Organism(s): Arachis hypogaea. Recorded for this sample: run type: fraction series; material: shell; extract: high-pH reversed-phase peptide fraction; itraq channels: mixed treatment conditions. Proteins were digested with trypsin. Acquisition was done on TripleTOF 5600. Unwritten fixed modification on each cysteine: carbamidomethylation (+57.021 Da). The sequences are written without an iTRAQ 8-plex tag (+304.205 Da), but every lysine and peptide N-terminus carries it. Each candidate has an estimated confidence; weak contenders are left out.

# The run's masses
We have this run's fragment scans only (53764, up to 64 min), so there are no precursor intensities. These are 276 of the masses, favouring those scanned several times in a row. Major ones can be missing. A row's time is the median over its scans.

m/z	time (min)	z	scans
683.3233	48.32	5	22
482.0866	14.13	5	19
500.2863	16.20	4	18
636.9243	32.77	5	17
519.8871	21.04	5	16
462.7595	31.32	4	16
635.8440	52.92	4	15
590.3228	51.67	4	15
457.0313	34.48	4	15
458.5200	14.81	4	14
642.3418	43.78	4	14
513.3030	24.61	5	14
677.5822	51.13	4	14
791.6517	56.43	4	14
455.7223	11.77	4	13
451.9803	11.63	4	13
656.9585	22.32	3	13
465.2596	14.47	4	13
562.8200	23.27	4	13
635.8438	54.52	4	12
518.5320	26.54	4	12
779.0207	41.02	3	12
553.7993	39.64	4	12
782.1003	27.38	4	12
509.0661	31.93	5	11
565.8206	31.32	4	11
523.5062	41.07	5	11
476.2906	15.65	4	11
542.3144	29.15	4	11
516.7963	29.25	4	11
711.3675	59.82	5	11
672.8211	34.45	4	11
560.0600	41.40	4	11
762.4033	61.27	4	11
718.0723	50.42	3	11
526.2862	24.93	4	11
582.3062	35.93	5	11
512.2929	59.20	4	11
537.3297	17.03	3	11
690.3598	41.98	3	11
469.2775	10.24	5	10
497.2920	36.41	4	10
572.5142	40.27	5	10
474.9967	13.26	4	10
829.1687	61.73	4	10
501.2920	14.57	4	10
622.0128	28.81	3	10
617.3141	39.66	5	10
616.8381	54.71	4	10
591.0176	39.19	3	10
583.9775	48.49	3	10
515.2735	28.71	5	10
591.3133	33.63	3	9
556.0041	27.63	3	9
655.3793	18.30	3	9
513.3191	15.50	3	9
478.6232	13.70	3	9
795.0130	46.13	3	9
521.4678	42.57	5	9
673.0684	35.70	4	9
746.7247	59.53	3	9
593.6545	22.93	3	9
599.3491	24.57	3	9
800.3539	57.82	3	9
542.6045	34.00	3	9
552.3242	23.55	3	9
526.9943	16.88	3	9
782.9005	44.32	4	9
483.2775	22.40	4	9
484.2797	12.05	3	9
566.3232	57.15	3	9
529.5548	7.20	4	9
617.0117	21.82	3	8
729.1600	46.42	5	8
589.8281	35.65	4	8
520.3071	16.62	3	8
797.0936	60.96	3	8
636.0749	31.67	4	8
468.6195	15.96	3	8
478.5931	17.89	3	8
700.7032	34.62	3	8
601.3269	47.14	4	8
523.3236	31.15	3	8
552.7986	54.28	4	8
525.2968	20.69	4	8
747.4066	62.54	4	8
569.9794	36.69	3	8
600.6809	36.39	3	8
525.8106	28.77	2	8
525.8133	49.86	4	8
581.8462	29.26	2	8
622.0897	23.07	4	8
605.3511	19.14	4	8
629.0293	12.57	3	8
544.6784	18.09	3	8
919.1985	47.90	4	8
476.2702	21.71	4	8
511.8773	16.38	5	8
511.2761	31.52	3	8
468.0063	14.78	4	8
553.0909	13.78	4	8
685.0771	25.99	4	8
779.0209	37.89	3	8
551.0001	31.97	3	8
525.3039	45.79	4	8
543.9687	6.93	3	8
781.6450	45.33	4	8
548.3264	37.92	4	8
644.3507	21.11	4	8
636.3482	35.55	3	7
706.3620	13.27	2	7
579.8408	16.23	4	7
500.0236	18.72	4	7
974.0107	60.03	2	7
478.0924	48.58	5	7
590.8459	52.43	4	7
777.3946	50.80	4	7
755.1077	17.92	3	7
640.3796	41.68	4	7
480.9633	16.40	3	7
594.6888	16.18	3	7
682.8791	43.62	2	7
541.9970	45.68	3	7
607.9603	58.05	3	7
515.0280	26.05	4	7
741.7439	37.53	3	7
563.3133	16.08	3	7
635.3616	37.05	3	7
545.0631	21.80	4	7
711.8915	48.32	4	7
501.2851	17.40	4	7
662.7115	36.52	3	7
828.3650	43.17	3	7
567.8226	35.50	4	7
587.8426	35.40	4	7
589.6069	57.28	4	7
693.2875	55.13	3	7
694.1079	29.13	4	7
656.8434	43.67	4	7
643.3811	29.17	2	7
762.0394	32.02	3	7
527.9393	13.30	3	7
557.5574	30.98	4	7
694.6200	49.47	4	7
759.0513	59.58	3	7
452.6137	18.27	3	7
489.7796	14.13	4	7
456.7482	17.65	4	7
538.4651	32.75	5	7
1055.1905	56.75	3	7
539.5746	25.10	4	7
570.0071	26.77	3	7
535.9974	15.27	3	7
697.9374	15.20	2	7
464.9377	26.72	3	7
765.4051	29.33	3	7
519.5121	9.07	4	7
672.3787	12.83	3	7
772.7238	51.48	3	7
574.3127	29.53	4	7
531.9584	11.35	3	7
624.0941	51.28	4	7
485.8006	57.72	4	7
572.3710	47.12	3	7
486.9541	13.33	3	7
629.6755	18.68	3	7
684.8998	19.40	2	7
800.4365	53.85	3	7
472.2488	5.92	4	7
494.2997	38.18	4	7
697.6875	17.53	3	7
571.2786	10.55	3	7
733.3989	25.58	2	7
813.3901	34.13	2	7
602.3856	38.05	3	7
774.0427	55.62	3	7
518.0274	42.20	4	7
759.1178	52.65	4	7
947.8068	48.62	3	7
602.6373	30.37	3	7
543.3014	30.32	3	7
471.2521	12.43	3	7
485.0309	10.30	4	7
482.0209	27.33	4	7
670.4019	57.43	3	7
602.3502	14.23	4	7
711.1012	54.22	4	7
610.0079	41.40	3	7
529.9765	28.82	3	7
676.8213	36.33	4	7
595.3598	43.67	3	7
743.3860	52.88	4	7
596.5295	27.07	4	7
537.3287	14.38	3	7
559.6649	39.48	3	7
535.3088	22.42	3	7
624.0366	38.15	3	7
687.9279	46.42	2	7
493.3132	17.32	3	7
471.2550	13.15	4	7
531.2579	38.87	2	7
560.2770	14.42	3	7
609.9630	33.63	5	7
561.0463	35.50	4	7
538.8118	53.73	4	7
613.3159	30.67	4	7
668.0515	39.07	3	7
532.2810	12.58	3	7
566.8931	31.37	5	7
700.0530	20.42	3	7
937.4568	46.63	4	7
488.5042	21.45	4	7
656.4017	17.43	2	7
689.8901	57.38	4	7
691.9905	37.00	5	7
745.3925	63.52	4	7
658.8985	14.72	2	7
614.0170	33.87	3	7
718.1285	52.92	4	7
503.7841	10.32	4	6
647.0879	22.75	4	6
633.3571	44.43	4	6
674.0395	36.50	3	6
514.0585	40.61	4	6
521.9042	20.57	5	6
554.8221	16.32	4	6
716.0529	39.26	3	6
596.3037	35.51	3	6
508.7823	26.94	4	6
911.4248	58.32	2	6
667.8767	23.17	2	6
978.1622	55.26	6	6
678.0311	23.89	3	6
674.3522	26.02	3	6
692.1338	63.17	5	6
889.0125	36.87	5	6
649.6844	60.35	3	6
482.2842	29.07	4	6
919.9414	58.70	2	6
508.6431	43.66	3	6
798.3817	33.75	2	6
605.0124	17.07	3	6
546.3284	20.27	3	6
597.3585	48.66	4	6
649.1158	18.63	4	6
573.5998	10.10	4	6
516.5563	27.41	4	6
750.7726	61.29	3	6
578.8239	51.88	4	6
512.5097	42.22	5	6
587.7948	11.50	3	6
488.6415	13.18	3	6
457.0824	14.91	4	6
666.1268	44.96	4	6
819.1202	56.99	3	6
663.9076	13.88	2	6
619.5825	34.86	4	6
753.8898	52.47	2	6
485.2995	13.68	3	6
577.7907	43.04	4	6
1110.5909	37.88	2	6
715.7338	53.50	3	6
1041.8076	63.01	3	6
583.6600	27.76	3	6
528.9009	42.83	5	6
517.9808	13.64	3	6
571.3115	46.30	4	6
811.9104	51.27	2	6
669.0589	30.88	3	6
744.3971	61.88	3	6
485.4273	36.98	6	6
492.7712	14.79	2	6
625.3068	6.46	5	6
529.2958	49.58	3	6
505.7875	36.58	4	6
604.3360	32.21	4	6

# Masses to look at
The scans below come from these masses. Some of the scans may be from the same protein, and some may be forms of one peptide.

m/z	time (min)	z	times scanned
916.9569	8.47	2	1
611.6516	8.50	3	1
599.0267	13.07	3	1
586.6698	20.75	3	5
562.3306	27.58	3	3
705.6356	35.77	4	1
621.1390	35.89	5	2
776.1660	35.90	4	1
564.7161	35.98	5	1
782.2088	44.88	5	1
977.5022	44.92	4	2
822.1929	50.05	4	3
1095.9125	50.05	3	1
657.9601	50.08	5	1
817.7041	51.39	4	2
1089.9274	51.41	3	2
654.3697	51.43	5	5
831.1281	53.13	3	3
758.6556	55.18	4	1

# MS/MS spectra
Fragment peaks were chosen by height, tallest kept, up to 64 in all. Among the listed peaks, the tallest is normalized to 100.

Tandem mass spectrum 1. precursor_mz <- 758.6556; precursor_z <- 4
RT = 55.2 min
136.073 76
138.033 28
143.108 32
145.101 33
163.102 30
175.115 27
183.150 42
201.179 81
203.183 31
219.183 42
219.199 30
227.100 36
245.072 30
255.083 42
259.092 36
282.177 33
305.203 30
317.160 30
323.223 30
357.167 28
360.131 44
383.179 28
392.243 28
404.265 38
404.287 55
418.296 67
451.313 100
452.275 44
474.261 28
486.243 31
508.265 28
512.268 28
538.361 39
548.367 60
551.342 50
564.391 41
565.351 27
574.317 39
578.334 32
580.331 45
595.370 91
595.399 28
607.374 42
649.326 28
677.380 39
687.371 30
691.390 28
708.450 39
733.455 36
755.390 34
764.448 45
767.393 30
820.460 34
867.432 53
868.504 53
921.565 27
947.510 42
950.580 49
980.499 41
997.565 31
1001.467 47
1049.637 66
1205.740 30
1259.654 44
Peaks accounted for: y1 at 451.313, y2 at 538.361, y3 at 595.370, y4 at 708.450, y7 at 1049.637, b1 at 452.275, b2 at 551.342, b4 at 755.390, b5 at 868.504, y3-17 at 578.334, b6-18 at 997.565, internal PLA at 282.177
Best candidate: FVM(+15.99)GLFENPLADQSLVNQLGSK
Certainty: strong
Other candidates: none close

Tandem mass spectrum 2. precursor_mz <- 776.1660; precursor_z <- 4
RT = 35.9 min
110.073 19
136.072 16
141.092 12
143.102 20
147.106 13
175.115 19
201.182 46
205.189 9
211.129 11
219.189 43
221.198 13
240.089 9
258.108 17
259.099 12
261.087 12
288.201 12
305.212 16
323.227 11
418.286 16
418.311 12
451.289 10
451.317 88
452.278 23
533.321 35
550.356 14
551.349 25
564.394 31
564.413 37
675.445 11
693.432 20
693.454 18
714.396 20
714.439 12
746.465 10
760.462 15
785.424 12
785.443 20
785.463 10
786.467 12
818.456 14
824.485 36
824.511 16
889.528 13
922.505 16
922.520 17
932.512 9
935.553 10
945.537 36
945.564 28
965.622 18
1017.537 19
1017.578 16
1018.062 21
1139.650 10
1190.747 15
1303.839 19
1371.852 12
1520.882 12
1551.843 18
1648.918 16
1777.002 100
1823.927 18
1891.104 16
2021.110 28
Peaks accounted for: y1 at 451.317, y2 at 564.394, y3 at 693.454, y4 at 824.485, b2 at 533.321, b3 at 965.622, b6 at 1190.747, b7 at 1303.839, b9^2 at 760.462, b11 at 1777.002, b12^2 at 945.537, b13 at 2021.110, y3-18 at 675.445, b5-18^2 at 551.349, tag ion at 305.212
Best candidate: IDKPGALSEQELMEQMELK
Certainty: very strong
Other candidates: none close

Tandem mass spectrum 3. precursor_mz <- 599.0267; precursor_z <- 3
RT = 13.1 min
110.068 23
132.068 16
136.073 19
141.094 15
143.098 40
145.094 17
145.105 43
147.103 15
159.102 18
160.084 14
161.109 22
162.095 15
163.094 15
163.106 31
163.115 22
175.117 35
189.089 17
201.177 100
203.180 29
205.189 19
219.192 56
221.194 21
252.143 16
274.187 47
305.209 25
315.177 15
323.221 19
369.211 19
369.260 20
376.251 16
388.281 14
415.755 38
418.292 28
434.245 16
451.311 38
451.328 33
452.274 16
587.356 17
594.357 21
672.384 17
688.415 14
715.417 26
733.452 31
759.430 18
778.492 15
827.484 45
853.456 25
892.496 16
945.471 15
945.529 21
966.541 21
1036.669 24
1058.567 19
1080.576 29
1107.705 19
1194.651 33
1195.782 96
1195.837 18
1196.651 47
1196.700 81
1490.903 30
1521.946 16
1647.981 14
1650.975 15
Peaks accounted for: y1 at 175.117, y2 at 274.187, y5 at 587.356, y7 at 759.430, y10 at 1058.567, b1^2 at 369.260, b4 at 1036.669, b5 at 1107.705, b8-17^2 at 688.415
Best candidate: KIGEATALEVR
Certainty: strong
Other candidates: none close

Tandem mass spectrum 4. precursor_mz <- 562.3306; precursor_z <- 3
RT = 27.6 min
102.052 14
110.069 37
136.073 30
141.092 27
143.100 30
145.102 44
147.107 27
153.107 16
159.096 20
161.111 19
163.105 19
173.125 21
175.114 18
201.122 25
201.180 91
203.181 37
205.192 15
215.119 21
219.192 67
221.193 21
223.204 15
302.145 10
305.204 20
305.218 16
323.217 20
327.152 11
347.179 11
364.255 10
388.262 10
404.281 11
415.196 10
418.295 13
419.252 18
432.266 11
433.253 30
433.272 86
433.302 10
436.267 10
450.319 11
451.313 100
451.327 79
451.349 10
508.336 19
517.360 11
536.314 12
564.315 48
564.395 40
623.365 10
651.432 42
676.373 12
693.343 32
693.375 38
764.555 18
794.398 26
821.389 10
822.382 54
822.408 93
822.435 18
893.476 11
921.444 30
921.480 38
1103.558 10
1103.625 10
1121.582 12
Peaks accounted for: y1 at 451.313, y2 at 564.395, y3 at 651.432, b1 at 433.272, b2 at 564.315, b3 at 693.343, b4 at 822.408, b5 at 921.480, b7 at 1121.582, b7-18 at 1103.558, a2 at 536.314, a4 at 794.398, a5 at 893.476
Best candidate: QMEEVLSIK
Certainty: very strong
Other candidates: none close

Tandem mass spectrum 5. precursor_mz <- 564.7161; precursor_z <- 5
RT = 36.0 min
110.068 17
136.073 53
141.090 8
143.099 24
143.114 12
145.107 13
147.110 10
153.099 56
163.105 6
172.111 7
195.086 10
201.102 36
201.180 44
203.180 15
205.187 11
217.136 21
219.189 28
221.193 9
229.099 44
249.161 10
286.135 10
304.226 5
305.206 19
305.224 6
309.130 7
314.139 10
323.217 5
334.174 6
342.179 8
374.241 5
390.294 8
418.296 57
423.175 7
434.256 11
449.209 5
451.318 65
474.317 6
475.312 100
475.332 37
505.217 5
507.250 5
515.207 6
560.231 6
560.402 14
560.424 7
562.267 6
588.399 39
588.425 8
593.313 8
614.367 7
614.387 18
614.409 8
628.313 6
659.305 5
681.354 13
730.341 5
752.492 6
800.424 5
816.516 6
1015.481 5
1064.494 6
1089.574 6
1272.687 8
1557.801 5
Peaks accounted for: y1 at 451.318, y2 at 614.387, y8 at 1272.687, y11 at 1557.801, b1 at 418.296, b2 at 475.312, b3 at 588.399, a3 at 560.402, internal GHN at 309.130, internal IYG at 334.174, internal GHNN at 423.175, internal PMIYG at 562.267, imm(Y) at 136.073
Best candidate: LGIPMIYGIDAVHGHNNVYK
Certainty: strong
Other candidates: none close

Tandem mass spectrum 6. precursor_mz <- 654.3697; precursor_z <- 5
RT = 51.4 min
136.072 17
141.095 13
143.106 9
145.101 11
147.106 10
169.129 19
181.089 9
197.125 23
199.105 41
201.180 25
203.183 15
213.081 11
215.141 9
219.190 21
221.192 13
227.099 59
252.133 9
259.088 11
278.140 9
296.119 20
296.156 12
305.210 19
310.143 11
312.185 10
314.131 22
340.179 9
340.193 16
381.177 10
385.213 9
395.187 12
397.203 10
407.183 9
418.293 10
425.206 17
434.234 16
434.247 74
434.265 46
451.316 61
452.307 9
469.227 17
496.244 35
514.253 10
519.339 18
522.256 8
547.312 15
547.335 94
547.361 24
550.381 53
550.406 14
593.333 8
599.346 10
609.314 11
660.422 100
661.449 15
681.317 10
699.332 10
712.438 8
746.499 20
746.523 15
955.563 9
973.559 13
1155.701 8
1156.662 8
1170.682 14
Peaks accounted for: y1 at 451.316, y2 at 550.381, y4 at 746.499, y8 at 1170.682, b1 at 434.247, b2 at 547.335, b3 at 660.422, b6 at 973.559, a2 at 519.339, internal TPP at 296.156, internal PES at 314.131, internal TPPT at 397.203, internal PELE at 469.227, tag ion at 305.210
Best candidate: ELIPESVTIIPELEETPPTEPVVK
Certainty: strong
Other candidates: none close

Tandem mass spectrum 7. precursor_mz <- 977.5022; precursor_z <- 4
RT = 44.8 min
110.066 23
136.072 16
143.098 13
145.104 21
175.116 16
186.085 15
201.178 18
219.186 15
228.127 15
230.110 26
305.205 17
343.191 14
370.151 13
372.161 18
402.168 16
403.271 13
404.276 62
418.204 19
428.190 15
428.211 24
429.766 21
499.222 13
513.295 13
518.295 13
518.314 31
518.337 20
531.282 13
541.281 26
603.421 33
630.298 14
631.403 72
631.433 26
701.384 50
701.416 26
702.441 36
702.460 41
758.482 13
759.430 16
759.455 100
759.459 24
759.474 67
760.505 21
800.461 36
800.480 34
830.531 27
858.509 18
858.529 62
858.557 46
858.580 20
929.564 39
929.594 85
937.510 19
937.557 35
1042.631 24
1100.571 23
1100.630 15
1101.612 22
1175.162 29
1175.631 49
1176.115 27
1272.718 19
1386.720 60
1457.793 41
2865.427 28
Peaks accounted for: y1 at 175.116, y3 at 418.204, y4 at 531.282, y6 at 701.384, y7 at 800.461, y8 at 937.510, y9 at 1100.571, y12 at 1386.720, y27 at 2865.427, b1 at 404.276, b2 at 518.314, b3 at 631.403, b4 at 702.441, b5 at 759.474, b6 at 858.529, b7 at 929.564, b8 at 1042.631, a3 at 603.421, a6 at 830.531, internal GAT at 230.110, internal AYH at 372.161, internal PTTQ at 428.211, imm(Y) at 136.072
Best candidate: VNLAGVAIGDGATDPTTQILTHANTAYHVGLINER
Certainty: strong
Other candidates: none close

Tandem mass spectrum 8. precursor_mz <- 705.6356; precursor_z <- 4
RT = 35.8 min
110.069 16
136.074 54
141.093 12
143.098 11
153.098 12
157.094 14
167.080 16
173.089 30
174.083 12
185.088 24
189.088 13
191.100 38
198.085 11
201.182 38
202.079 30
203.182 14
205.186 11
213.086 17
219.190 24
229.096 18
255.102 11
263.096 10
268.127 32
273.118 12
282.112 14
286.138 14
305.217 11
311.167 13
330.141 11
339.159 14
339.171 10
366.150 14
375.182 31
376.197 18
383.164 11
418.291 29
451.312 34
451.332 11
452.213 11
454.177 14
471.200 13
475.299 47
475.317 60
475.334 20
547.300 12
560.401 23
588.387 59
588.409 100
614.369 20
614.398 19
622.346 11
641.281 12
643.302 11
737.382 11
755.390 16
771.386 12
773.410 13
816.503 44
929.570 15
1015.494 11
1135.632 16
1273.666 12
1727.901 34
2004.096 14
Same neutral mass as scan 5, at another charge and at about the same time. Recurring here: scan 5's b1, b2, b3 and y1.
Peaks accounted for: y1 at 451.312, y7 at 1135.632, y13 at 1727.901, y15 at 2004.096, b1 at 418.291, b2 at 475.317, b3 at 588.409, b5 at 816.503, b6 at 929.570, a3 at 560.401, internal GID at 286.138, internal HNN at 366.150, imm(H) at 110.069, imm(Y) at 136.074
Best candidate: LGIPMIYGIDAVHGHNNVYK
Certainty: strong
Other candidates: none close

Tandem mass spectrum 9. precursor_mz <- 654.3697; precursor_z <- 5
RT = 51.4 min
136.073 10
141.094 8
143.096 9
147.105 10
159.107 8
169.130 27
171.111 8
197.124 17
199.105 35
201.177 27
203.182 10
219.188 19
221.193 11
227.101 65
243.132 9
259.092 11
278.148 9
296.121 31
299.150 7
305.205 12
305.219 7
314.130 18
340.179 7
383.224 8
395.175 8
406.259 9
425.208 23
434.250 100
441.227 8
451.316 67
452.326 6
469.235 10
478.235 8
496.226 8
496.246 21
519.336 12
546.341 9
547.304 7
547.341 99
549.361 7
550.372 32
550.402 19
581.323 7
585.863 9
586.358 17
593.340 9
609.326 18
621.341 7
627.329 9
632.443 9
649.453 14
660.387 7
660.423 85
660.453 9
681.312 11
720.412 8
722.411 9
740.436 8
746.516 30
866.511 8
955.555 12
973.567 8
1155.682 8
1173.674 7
The same precursor as scan 6 and at about the same time. Recurring here: scan 6's b1, b2, b3, b6, y1 and y4.
Peaks accounted for: y1 at 451.316, y3 at 649.453, y4 at 746.516, y8^2 at 585.863, b1 at 434.250, b2 at 547.341, b3 at 660.423, b6 at 973.567, b8 at 1173.674, b6-18 at 955.555, a1 at 406.259, a2 at 519.336
Best candidate: ELIPESVTIIPELEETPPTEPVVK
Certainty: strong
Other candidates: none close

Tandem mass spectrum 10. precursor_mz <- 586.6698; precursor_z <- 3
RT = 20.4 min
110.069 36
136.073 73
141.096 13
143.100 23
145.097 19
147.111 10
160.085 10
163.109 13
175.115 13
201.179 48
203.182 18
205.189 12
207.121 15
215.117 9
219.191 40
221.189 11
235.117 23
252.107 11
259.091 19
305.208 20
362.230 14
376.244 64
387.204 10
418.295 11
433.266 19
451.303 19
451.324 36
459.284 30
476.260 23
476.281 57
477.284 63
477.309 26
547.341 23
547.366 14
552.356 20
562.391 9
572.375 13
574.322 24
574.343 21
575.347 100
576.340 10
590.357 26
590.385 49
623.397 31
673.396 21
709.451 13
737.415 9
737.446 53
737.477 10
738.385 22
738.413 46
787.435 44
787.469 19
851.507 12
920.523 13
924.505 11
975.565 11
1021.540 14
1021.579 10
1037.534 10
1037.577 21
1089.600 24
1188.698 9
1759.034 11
Peaks accounted for: y1 at 175.115, y6 at 574.322, y7 at 673.396, y8 at 787.435, y9 at 924.505, y10 at 1021.540, b1 at 376.244, b3 at 590.385, b4 at 737.446, y4-17 at 387.204, b2-18 at 459.284, b3-18 at 572.375, b6-18^2 at 477.284, a3 at 562.391, a4 at 709.451, imm(H) at 110.069
Best candidate: ATIFPHNVGLGATR
Certainty: very strong
Other candidates: none close

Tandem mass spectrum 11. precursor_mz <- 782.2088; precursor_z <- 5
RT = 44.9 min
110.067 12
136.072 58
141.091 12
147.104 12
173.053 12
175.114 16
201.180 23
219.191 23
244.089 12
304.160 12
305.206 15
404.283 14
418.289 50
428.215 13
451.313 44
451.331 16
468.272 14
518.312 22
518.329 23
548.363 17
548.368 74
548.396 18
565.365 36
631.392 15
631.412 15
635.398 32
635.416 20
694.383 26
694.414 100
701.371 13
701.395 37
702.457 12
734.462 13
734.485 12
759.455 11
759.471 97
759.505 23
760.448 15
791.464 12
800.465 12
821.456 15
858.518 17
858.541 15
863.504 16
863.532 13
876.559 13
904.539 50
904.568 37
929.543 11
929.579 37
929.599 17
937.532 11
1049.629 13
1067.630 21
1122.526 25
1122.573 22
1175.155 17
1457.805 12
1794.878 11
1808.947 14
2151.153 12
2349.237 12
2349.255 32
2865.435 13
The same neutral mass as scan 7, at another charge and at about the same time. Shared peaks include scan 7's b4, b5, b6, b7, y6, y7, y8 and y27.
Peaks accounted for: y2 at 304.160, y6 at 701.395, y7 at 800.465, y8 at 937.532, y16 at 1808.947, y19 at 2151.153, y21 at 2349.237, y27 at 2865.435, b1 at 404.283, b2 at 518.329, b3 at 631.412, b4 at 702.457, b5 at 759.471, b6 at 858.541, b7 at 929.579, internal PTTQ at 428.215
Best candidate: VNLAGVAIGDGATDPTTQILTHANTAYHVGLINER
Certainty: strong
Other candidates: none close

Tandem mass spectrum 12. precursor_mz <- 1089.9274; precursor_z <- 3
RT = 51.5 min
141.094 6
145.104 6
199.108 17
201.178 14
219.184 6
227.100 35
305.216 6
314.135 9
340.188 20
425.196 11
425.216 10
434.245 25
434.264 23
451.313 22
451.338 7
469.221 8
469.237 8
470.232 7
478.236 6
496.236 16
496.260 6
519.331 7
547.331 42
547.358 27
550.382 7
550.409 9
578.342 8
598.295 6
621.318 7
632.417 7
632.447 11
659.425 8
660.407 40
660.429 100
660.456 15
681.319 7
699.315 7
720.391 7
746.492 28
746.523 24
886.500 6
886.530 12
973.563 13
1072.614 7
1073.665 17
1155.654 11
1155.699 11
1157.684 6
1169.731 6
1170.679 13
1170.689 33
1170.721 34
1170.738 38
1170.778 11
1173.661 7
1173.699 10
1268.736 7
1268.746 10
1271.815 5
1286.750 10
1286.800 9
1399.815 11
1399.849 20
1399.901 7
The same neutral mass as scan 6, at another charge and at about the same time. The peaks in common include scan 6's b2, b3, b6, y1, y2 and y8.
Peaks accounted for: y1 at 451.313, y2 at 550.382, y4 at 746.523, y7 at 1073.665, y8 at 1170.689, y13^2 at 886.500, b1 at 434.264, b2 at 547.331, b3 at 660.429, b5 at 886.530, b6 at 973.563, b7 at 1072.614, b8 at 1173.661, b9 at 1286.750, b10 at 1399.849, b8-18 at 1155.654, b9-18 at 1268.736, a3 at 632.417, internal PES at 314.135, internal IPE at 340.188, tag ion at 305.216
Best candidate: ELIPESVTIIPELEETPPTEPVVK
Certainty: very strong
Other candidates: none close

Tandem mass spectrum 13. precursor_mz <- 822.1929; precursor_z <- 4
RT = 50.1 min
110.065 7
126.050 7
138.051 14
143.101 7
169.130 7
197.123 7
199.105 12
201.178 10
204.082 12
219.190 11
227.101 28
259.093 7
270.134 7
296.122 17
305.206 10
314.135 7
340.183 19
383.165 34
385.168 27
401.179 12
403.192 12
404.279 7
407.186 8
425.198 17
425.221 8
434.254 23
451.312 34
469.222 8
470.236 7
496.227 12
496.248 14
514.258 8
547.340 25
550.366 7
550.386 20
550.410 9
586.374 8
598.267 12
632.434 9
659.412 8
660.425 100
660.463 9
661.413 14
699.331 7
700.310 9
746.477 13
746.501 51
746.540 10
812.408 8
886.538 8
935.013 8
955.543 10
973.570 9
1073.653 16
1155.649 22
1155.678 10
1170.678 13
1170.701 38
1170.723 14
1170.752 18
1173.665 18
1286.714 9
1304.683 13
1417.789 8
Peaks accounted for: y1 at 451.312, y2 at 550.386, y4 at 746.501, y7 at 1073.653, y8 at 1170.701, y14^2 at 935.013, b1 at 434.254, b2 at 547.340, b3 at 660.425, b8 at 1173.665, b9 at 1304.683, b10 at 1417.789, b6-18 at 955.543, b8-18 at 1155.649, b9-18 at 1286.714, a3 at 632.434, internal PE at 227.101, internal EE at 259.093, internal PES-18 at 296.122, internal PES at 314.135, internal IPE at 340.183, internal PELEE at 598.267
Best candidate: ELIPESVTMIPELEETPPTEPVVK
Certainty: strong
Other candidates: none close

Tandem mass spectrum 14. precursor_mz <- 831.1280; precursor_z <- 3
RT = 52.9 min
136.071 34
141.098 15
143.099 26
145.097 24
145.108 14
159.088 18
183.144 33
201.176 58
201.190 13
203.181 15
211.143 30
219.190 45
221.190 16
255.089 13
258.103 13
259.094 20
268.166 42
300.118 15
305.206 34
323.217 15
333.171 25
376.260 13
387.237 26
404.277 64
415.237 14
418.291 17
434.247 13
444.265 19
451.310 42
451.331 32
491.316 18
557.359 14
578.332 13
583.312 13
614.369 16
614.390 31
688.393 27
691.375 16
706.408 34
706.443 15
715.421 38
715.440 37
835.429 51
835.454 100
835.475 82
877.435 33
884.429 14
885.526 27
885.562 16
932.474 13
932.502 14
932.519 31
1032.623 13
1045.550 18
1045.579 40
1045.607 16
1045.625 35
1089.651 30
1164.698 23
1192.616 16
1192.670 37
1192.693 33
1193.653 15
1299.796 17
Peaks accounted for: y1 at 451.310, y2 at 614.390, y3 at 715.421, y5 at 885.526, y6 at 1032.623, b1 at 404.277, b2 at 491.316, b4 at 706.408, b5 at 835.454, b6 at 932.502, b7 at 1045.579, b8 at 1192.670, b4-18 at 688.393, internal PLG at 268.166, internal FPLG at 415.237
Best candidate: VSSQEPLFPLGFGLTYK
Certainty: very strong
Other candidates: none close

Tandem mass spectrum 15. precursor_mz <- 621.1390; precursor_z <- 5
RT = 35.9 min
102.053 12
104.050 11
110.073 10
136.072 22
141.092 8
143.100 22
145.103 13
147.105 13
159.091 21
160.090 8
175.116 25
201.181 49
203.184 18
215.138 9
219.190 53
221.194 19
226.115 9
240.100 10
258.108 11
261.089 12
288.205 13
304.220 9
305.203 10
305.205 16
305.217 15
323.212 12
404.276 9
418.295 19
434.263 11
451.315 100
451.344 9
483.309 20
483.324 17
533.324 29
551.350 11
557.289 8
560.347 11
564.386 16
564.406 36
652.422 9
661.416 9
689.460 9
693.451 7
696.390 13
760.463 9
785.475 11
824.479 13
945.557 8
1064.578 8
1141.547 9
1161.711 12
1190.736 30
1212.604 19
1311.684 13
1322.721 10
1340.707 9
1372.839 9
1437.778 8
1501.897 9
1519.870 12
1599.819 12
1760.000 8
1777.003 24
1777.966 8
The same neutral mass as scan 2, in a different charge state and at about the same time. Recurring here: scan 2's b6, b9^2, b11, b12^2, y1, y2, y3 and y4.
Peaks accounted for: y1 at 451.315, y2 at 564.406, y3 at 693.451, y4 at 824.479, y7 at 1212.604, b1 at 418.295, b2 at 533.324, b3^2 at 483.309, b5^2 at 560.347, b6 at 1190.736, b7^2 at 652.422, b9 at 1519.870, b9^2 at 760.463, b11 at 1777.003, b12^2 at 945.557, y6-17 at 1064.578, b5-18^2 at 551.350, b8-18 at 1372.839, b9-18 at 1501.897, b11-17 at 1760.000, imm(M) at 104.050
Best candidate: IDKPGALSEQELMEQMELK
Certainty: very strong
Other candidates: none close

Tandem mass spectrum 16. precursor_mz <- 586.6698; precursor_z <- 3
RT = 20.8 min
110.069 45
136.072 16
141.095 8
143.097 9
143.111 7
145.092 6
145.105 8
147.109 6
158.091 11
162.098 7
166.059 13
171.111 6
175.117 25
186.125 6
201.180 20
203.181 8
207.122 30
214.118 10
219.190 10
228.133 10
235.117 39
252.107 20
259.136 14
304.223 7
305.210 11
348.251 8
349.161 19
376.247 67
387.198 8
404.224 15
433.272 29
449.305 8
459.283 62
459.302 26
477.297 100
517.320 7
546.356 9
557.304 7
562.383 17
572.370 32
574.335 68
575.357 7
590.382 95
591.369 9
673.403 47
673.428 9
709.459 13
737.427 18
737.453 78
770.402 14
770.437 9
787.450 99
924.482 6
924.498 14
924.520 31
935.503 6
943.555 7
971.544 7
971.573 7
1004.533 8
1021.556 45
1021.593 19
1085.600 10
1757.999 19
Same precursor as scan 10 and at about the same time. The peaks in common include that scan's b3, b4, y1, y6, y7, y8, y9 and y10.
Peaks accounted for: y1 at 175.117, y4 at 404.224, y6 at 574.335, y7 at 673.403, y8 at 787.450, y9 at 924.498, y10 at 1021.556, b1 at 376.247, b2 at 477.297, b3 at 590.382, b4 at 737.453, b6 at 971.573, b7 at 1085.600, y1-17 at 158.091, y2-17 at 259.136, y4-17 at 387.198, y6-17 at 557.304, y8-17 at 770.402, y10-17 at 1004.533, b2-18 at 459.283, b3-18 at 572.370, a1 at 348.251, a2 at 449.305, a3 at 562.383, a4 at 709.459, p at 1757.999, internal GL at 171.111, internal NV-28 at 186.125, internal NV at 214.118, internal GLG at 228.133, internal PH at 235.117, internal PHN at 349.161, imm(H) at 110.069
Best candidate: ATIFPHNVGLGATR
Certainty: very strong
Other candidates: none close

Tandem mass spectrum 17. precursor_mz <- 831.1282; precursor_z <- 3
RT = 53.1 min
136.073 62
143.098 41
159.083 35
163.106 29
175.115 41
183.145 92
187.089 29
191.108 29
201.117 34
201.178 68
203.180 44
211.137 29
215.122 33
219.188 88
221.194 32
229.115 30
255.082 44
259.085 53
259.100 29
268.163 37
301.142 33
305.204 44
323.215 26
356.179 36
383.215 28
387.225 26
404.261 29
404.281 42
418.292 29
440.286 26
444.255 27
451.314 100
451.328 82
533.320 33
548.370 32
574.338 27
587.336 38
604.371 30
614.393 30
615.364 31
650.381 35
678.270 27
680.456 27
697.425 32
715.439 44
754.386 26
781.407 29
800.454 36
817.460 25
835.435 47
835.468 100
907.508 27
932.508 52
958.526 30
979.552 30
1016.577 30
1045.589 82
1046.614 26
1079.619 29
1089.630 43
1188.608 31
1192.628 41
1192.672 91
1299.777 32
The same precursor as scan 14 and at about the same time. The peaks in common include that scan's b1, b5, b6, b7, b8, y1 and y2.
Peaks accounted for: y1 at 451.314, y2 at 614.393, y3 at 715.439, y7 at 1089.630, y9 at 1299.777, y9^2 at 650.381, b1 at 404.281, b5 at 835.435, b6 at 932.508, b7 at 1045.589, b8 at 1192.672, y3-18 at 697.425, imm(Y) at 136.073
Best candidate: VSSQEPLFPLGFGLTYK
Certainty: very strong
Other candidates: none close

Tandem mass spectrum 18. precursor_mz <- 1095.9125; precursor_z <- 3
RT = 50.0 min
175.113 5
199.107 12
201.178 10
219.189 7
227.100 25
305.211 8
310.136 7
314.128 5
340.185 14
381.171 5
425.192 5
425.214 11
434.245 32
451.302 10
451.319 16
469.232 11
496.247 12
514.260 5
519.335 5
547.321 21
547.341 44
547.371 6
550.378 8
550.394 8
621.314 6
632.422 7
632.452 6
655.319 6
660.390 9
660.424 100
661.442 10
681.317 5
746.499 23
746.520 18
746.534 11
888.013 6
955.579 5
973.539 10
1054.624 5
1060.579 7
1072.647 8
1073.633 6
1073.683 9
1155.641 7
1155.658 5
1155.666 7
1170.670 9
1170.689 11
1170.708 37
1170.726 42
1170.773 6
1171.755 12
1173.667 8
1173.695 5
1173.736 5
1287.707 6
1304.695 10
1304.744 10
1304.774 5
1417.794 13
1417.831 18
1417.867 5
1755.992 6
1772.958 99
The same neutral mass as scan 13, at another charge and at about the same time. Shared peaks include that scan's b8, b9, b10, y1, y2, y4, y7 and y8.
Peaks accounted for: y1 at 451.319, y2 at 550.394, y4 at 746.499, y7 at 1073.633, y8 at 1170.708, b2 at 547.341, b3 at 660.424, b6 at 973.539, b8 at 1173.667, b9 at 1304.695, b10 at 1417.794, b7-18 at 1054.624, b8-18 at 1155.658, a2 at 519.335, a3 at 632.422, internal IPE at 340.185, internal PELE at 469.232, tag ion at 305.211
Best candidate: ELIPESVTMIPELEETPPTEPVVK
Certainty: strong
Other candidates: none close

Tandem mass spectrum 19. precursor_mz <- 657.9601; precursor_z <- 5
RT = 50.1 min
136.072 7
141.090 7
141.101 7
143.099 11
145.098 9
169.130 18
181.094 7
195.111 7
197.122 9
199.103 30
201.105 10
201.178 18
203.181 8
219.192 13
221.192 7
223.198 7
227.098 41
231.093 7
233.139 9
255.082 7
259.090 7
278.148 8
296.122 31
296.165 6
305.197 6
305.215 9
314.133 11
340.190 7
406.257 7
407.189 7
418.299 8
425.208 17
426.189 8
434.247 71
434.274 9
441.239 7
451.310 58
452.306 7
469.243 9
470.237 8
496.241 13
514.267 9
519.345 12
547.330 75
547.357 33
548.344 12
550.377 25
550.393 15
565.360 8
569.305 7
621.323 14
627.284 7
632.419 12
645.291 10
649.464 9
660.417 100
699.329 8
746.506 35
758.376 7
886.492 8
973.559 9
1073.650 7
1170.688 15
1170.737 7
The same neutral mass as scan 13, in a different charge state and at about the same time. The peaks in common include that scan's b1, b2, b3, y1, y2, y4, y7 and y8.
Peaks accounted for: y1 at 451.310, y2 at 550.393, y3 at 649.464, y4 at 746.506, y7 at 1073.650, y8 at 1170.688, y13^2 at 886.492, b1 at 434.247, b2 at 547.330, b3 at 660.417, b6 at 973.559, a1 at 406.257, a2 at 519.345, a3 at 632.419, internal PP at 195.111, internal EE at 259.090, internal PES-18 at 296.122, internal PES at 314.133, internal PPTEPV at 621.323, internal PESVTM at 645.291
Best candidate: ELIPESVTMIPELEETPPTEPVVK
Certainty: strong
Other candidates: none close

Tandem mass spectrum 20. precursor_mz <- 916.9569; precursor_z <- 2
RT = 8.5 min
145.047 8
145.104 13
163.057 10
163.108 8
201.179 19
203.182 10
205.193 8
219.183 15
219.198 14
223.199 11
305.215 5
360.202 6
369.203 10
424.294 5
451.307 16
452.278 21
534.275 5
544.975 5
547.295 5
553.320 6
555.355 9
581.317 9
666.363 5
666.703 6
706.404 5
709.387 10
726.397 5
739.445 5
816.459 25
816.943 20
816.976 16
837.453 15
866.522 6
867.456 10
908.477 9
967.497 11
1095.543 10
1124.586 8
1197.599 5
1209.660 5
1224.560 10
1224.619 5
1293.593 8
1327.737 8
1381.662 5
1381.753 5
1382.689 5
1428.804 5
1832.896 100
Peaks accounted for: y1 at 451.307, y5 at 867.456, y7 at 1124.586, y9 at 1381.662, b1 at 452.278, b2 at 581.317, b3 at 709.387, b4 at 837.453, b6 at 1095.543, b7 at 1224.560, b8-18 at 1293.593, a1 at 424.294, a2 at 553.320, p-17^2 at 908.477
Best candidate: FEQQEEESAK
Certainty: very strong
Other candidates: none close

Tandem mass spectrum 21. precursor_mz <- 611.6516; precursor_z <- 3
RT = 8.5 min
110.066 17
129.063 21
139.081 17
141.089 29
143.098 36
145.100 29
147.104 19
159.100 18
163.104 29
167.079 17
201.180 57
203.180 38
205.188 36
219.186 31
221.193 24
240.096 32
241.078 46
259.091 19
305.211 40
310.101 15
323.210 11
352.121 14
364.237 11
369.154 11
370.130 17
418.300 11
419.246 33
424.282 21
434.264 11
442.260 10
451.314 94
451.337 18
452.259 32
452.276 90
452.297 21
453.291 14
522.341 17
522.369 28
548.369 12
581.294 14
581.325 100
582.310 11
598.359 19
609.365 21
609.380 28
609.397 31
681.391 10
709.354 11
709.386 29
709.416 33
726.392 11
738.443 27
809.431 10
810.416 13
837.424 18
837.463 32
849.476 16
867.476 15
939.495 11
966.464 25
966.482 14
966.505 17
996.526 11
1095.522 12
Same neutral mass as scan 20, at another charge and at about the same time. Shared peaks include scan 20's b1, b2, b3, b6, y1 and y5.
Peaks accounted for: y1 at 451.314, y3 at 609.380, y4 at 738.443, y5 at 867.476, y6 at 996.526, b1 at 452.276, b2 at 581.325, b3 at 709.386, b5 at 966.482, b6 at 1095.522, y5-18 at 849.476, a1 at 424.282, a3 at 681.391, tag ion at 305.211
Best candidate: FEQQEEESAK
Certainty: very strong
Other candidates: none close

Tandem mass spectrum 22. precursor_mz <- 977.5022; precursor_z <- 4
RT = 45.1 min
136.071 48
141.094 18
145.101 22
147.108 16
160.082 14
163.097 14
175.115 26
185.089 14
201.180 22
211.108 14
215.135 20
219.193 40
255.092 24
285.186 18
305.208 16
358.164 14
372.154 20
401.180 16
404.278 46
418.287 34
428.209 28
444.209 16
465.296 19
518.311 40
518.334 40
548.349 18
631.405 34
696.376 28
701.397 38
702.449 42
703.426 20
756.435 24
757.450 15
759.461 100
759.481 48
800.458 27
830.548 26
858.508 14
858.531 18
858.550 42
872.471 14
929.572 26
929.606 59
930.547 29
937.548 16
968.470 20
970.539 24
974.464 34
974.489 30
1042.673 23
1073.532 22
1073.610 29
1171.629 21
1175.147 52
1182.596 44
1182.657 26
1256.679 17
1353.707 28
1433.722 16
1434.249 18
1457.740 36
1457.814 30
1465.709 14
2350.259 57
Same precursor as scan 7 and at about the same time. Shared peaks include that scan's b1, b3, b4, b5, b6, b7, y6 and y7.
Peaks accounted for: y6 at 701.397, y7 at 800.458, y10 at 1171.629, y13 at 1457.740, b1 at 404.278, b2 at 518.334, b3 at 631.405, b4 at 702.449, b5 at 759.461, b6 at 858.531, b7 at 929.572, b8 at 1042.673, y3-17 at 401.180
Best candidate: VNLAGVAIGDGATDPTTQILTHANTAYHVGLINER
Certainty: strong
Other candidates: none close

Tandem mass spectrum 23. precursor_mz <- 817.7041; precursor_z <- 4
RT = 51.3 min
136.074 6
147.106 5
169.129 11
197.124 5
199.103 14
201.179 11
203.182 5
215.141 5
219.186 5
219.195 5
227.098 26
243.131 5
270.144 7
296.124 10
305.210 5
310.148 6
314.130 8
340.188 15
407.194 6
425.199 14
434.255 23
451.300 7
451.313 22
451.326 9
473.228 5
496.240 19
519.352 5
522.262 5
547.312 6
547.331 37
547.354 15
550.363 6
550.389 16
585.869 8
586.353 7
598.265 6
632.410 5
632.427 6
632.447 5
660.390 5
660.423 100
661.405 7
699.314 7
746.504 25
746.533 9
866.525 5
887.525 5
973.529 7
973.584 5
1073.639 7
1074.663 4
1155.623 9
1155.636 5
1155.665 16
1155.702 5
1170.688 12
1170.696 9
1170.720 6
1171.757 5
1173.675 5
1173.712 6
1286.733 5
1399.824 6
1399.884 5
Same neutral mass as scan 6, in a different charge state and at about the same time. Shared peaks include that scan's b1, b2, b3, y1, y2, y4 and y8.
Peaks accounted for: y1 at 451.313, y2 at 550.389, y4 at 746.504, y7 at 1073.639, y8 at 1170.696, b1 at 434.255, b2 at 547.331, b3 at 660.423, b6 at 973.529, b8 at 1173.675, b9 at 1286.733, b10 at 1399.824, b8-18 at 1155.665, a2 at 519.352, a3 at 632.427, internal EL at 243.131, internal PES-18 at 296.124, internal PES at 314.130, internal ETPP at 425.199, internal PELEE at 598.265, internal PELEET at 699.314, tag ion at 305.210
Best candidate: ELIPESVTIIPELEETPPTEPVVK
Certainty: strong
Other candidates: none close

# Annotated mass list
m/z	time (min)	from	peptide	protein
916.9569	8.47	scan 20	FEQQEEESAK	Uncharacterized protein (A0A445BLD8)
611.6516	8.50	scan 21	FEQQEEESAK	Uncharacterized protein (A0A445BLD8)
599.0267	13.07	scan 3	KIGEATALEVR	Beta-glucosidase (A0A445B1N9)
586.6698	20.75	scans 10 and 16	ATIFPHNVGLGATR	Beta-glucosidase (A0A445B1N9)
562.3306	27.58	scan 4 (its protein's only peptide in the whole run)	QMEEVLSIK	Iron-sulfur cluster assembly protein (A0A444X7M8) (rests on one peptide)
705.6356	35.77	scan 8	LGIPMIYGIDAVHGHNNVYK	Beta-glucosidase (A0A445B1N9)
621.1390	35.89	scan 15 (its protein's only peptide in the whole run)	IDKPGALSEQELMEQMELK	ADP-ribosylation factor-like protein (A0A6B9VFE2) (rests on one peptide)
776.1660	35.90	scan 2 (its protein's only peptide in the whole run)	IDKPGALSEQELMEQMELK	ADP-ribosylation factor-like protein (A0A6B9VFE2) (rests on one peptide)
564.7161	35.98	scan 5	LGIPMIYGIDAVHGHNNVYK	Beta-glucosidase (A0A445B1N9)
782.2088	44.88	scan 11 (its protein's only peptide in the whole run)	VNLAGVAIGDGATDPTTQILTHANTAYHVGLINER	Carboxypeptidase (A0A444ZJ69) (rests on one peptide)
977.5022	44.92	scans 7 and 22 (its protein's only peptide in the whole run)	VNLAGVAIGDGATDPTTQILTHANTAYHVGLINER	Carboxypeptidase (A0A444ZJ69) (rests on one peptide)
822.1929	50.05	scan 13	ELIPESVTMIPELEETPPTEPVVK	Uncharacterized protein (A0A445BLD8)
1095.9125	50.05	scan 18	ELIPESVTMIPELEETPPTEPVVK	Uncharacterized protein (A0A445BLD8)
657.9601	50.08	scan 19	ELIPESVTMIPELEETPPTEPVVK	Uncharacterized protein (A0A445BLD8)
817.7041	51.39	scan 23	ELIPESVTIIPELEETPPTEPVVK	a variant or close relative of Uncharacterized protein (A0A445BLD8)
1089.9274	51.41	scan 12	ELIPESVTIIPELEETPPTEPVVK	a variant or close relative of Uncharacterized protein (A0A445BLD8)
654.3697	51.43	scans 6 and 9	ELIPESVTIIPELEETPPTEPVVK	a variant or close relative of Uncharacterized protein (A0A445BLD8)
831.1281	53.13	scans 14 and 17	VSSQEPLFPLGFGLTYK	a variant or close relative of Beta-glucosidase (A0A445B1N9)
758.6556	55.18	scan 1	FVM(+15.99)GLFENPLADQSLVNQLGSK	a variant or close relative of Beta-glucosidase (A0A445B1N9)

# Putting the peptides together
- Scans 1, 3, 5, 8, 10, 14, 16 and 17: 5 peptides of Beta-glucosidase (Ahy_A10g047128, A0A445B1N9) or of its close relatives.
- Scans 6, 9, 12, 13, 18, 19, 20, 21 and 23: 3 peptides of Uncharacterized protein (Ahy_A09g045038, A0A445BLD8) or of its close relatives.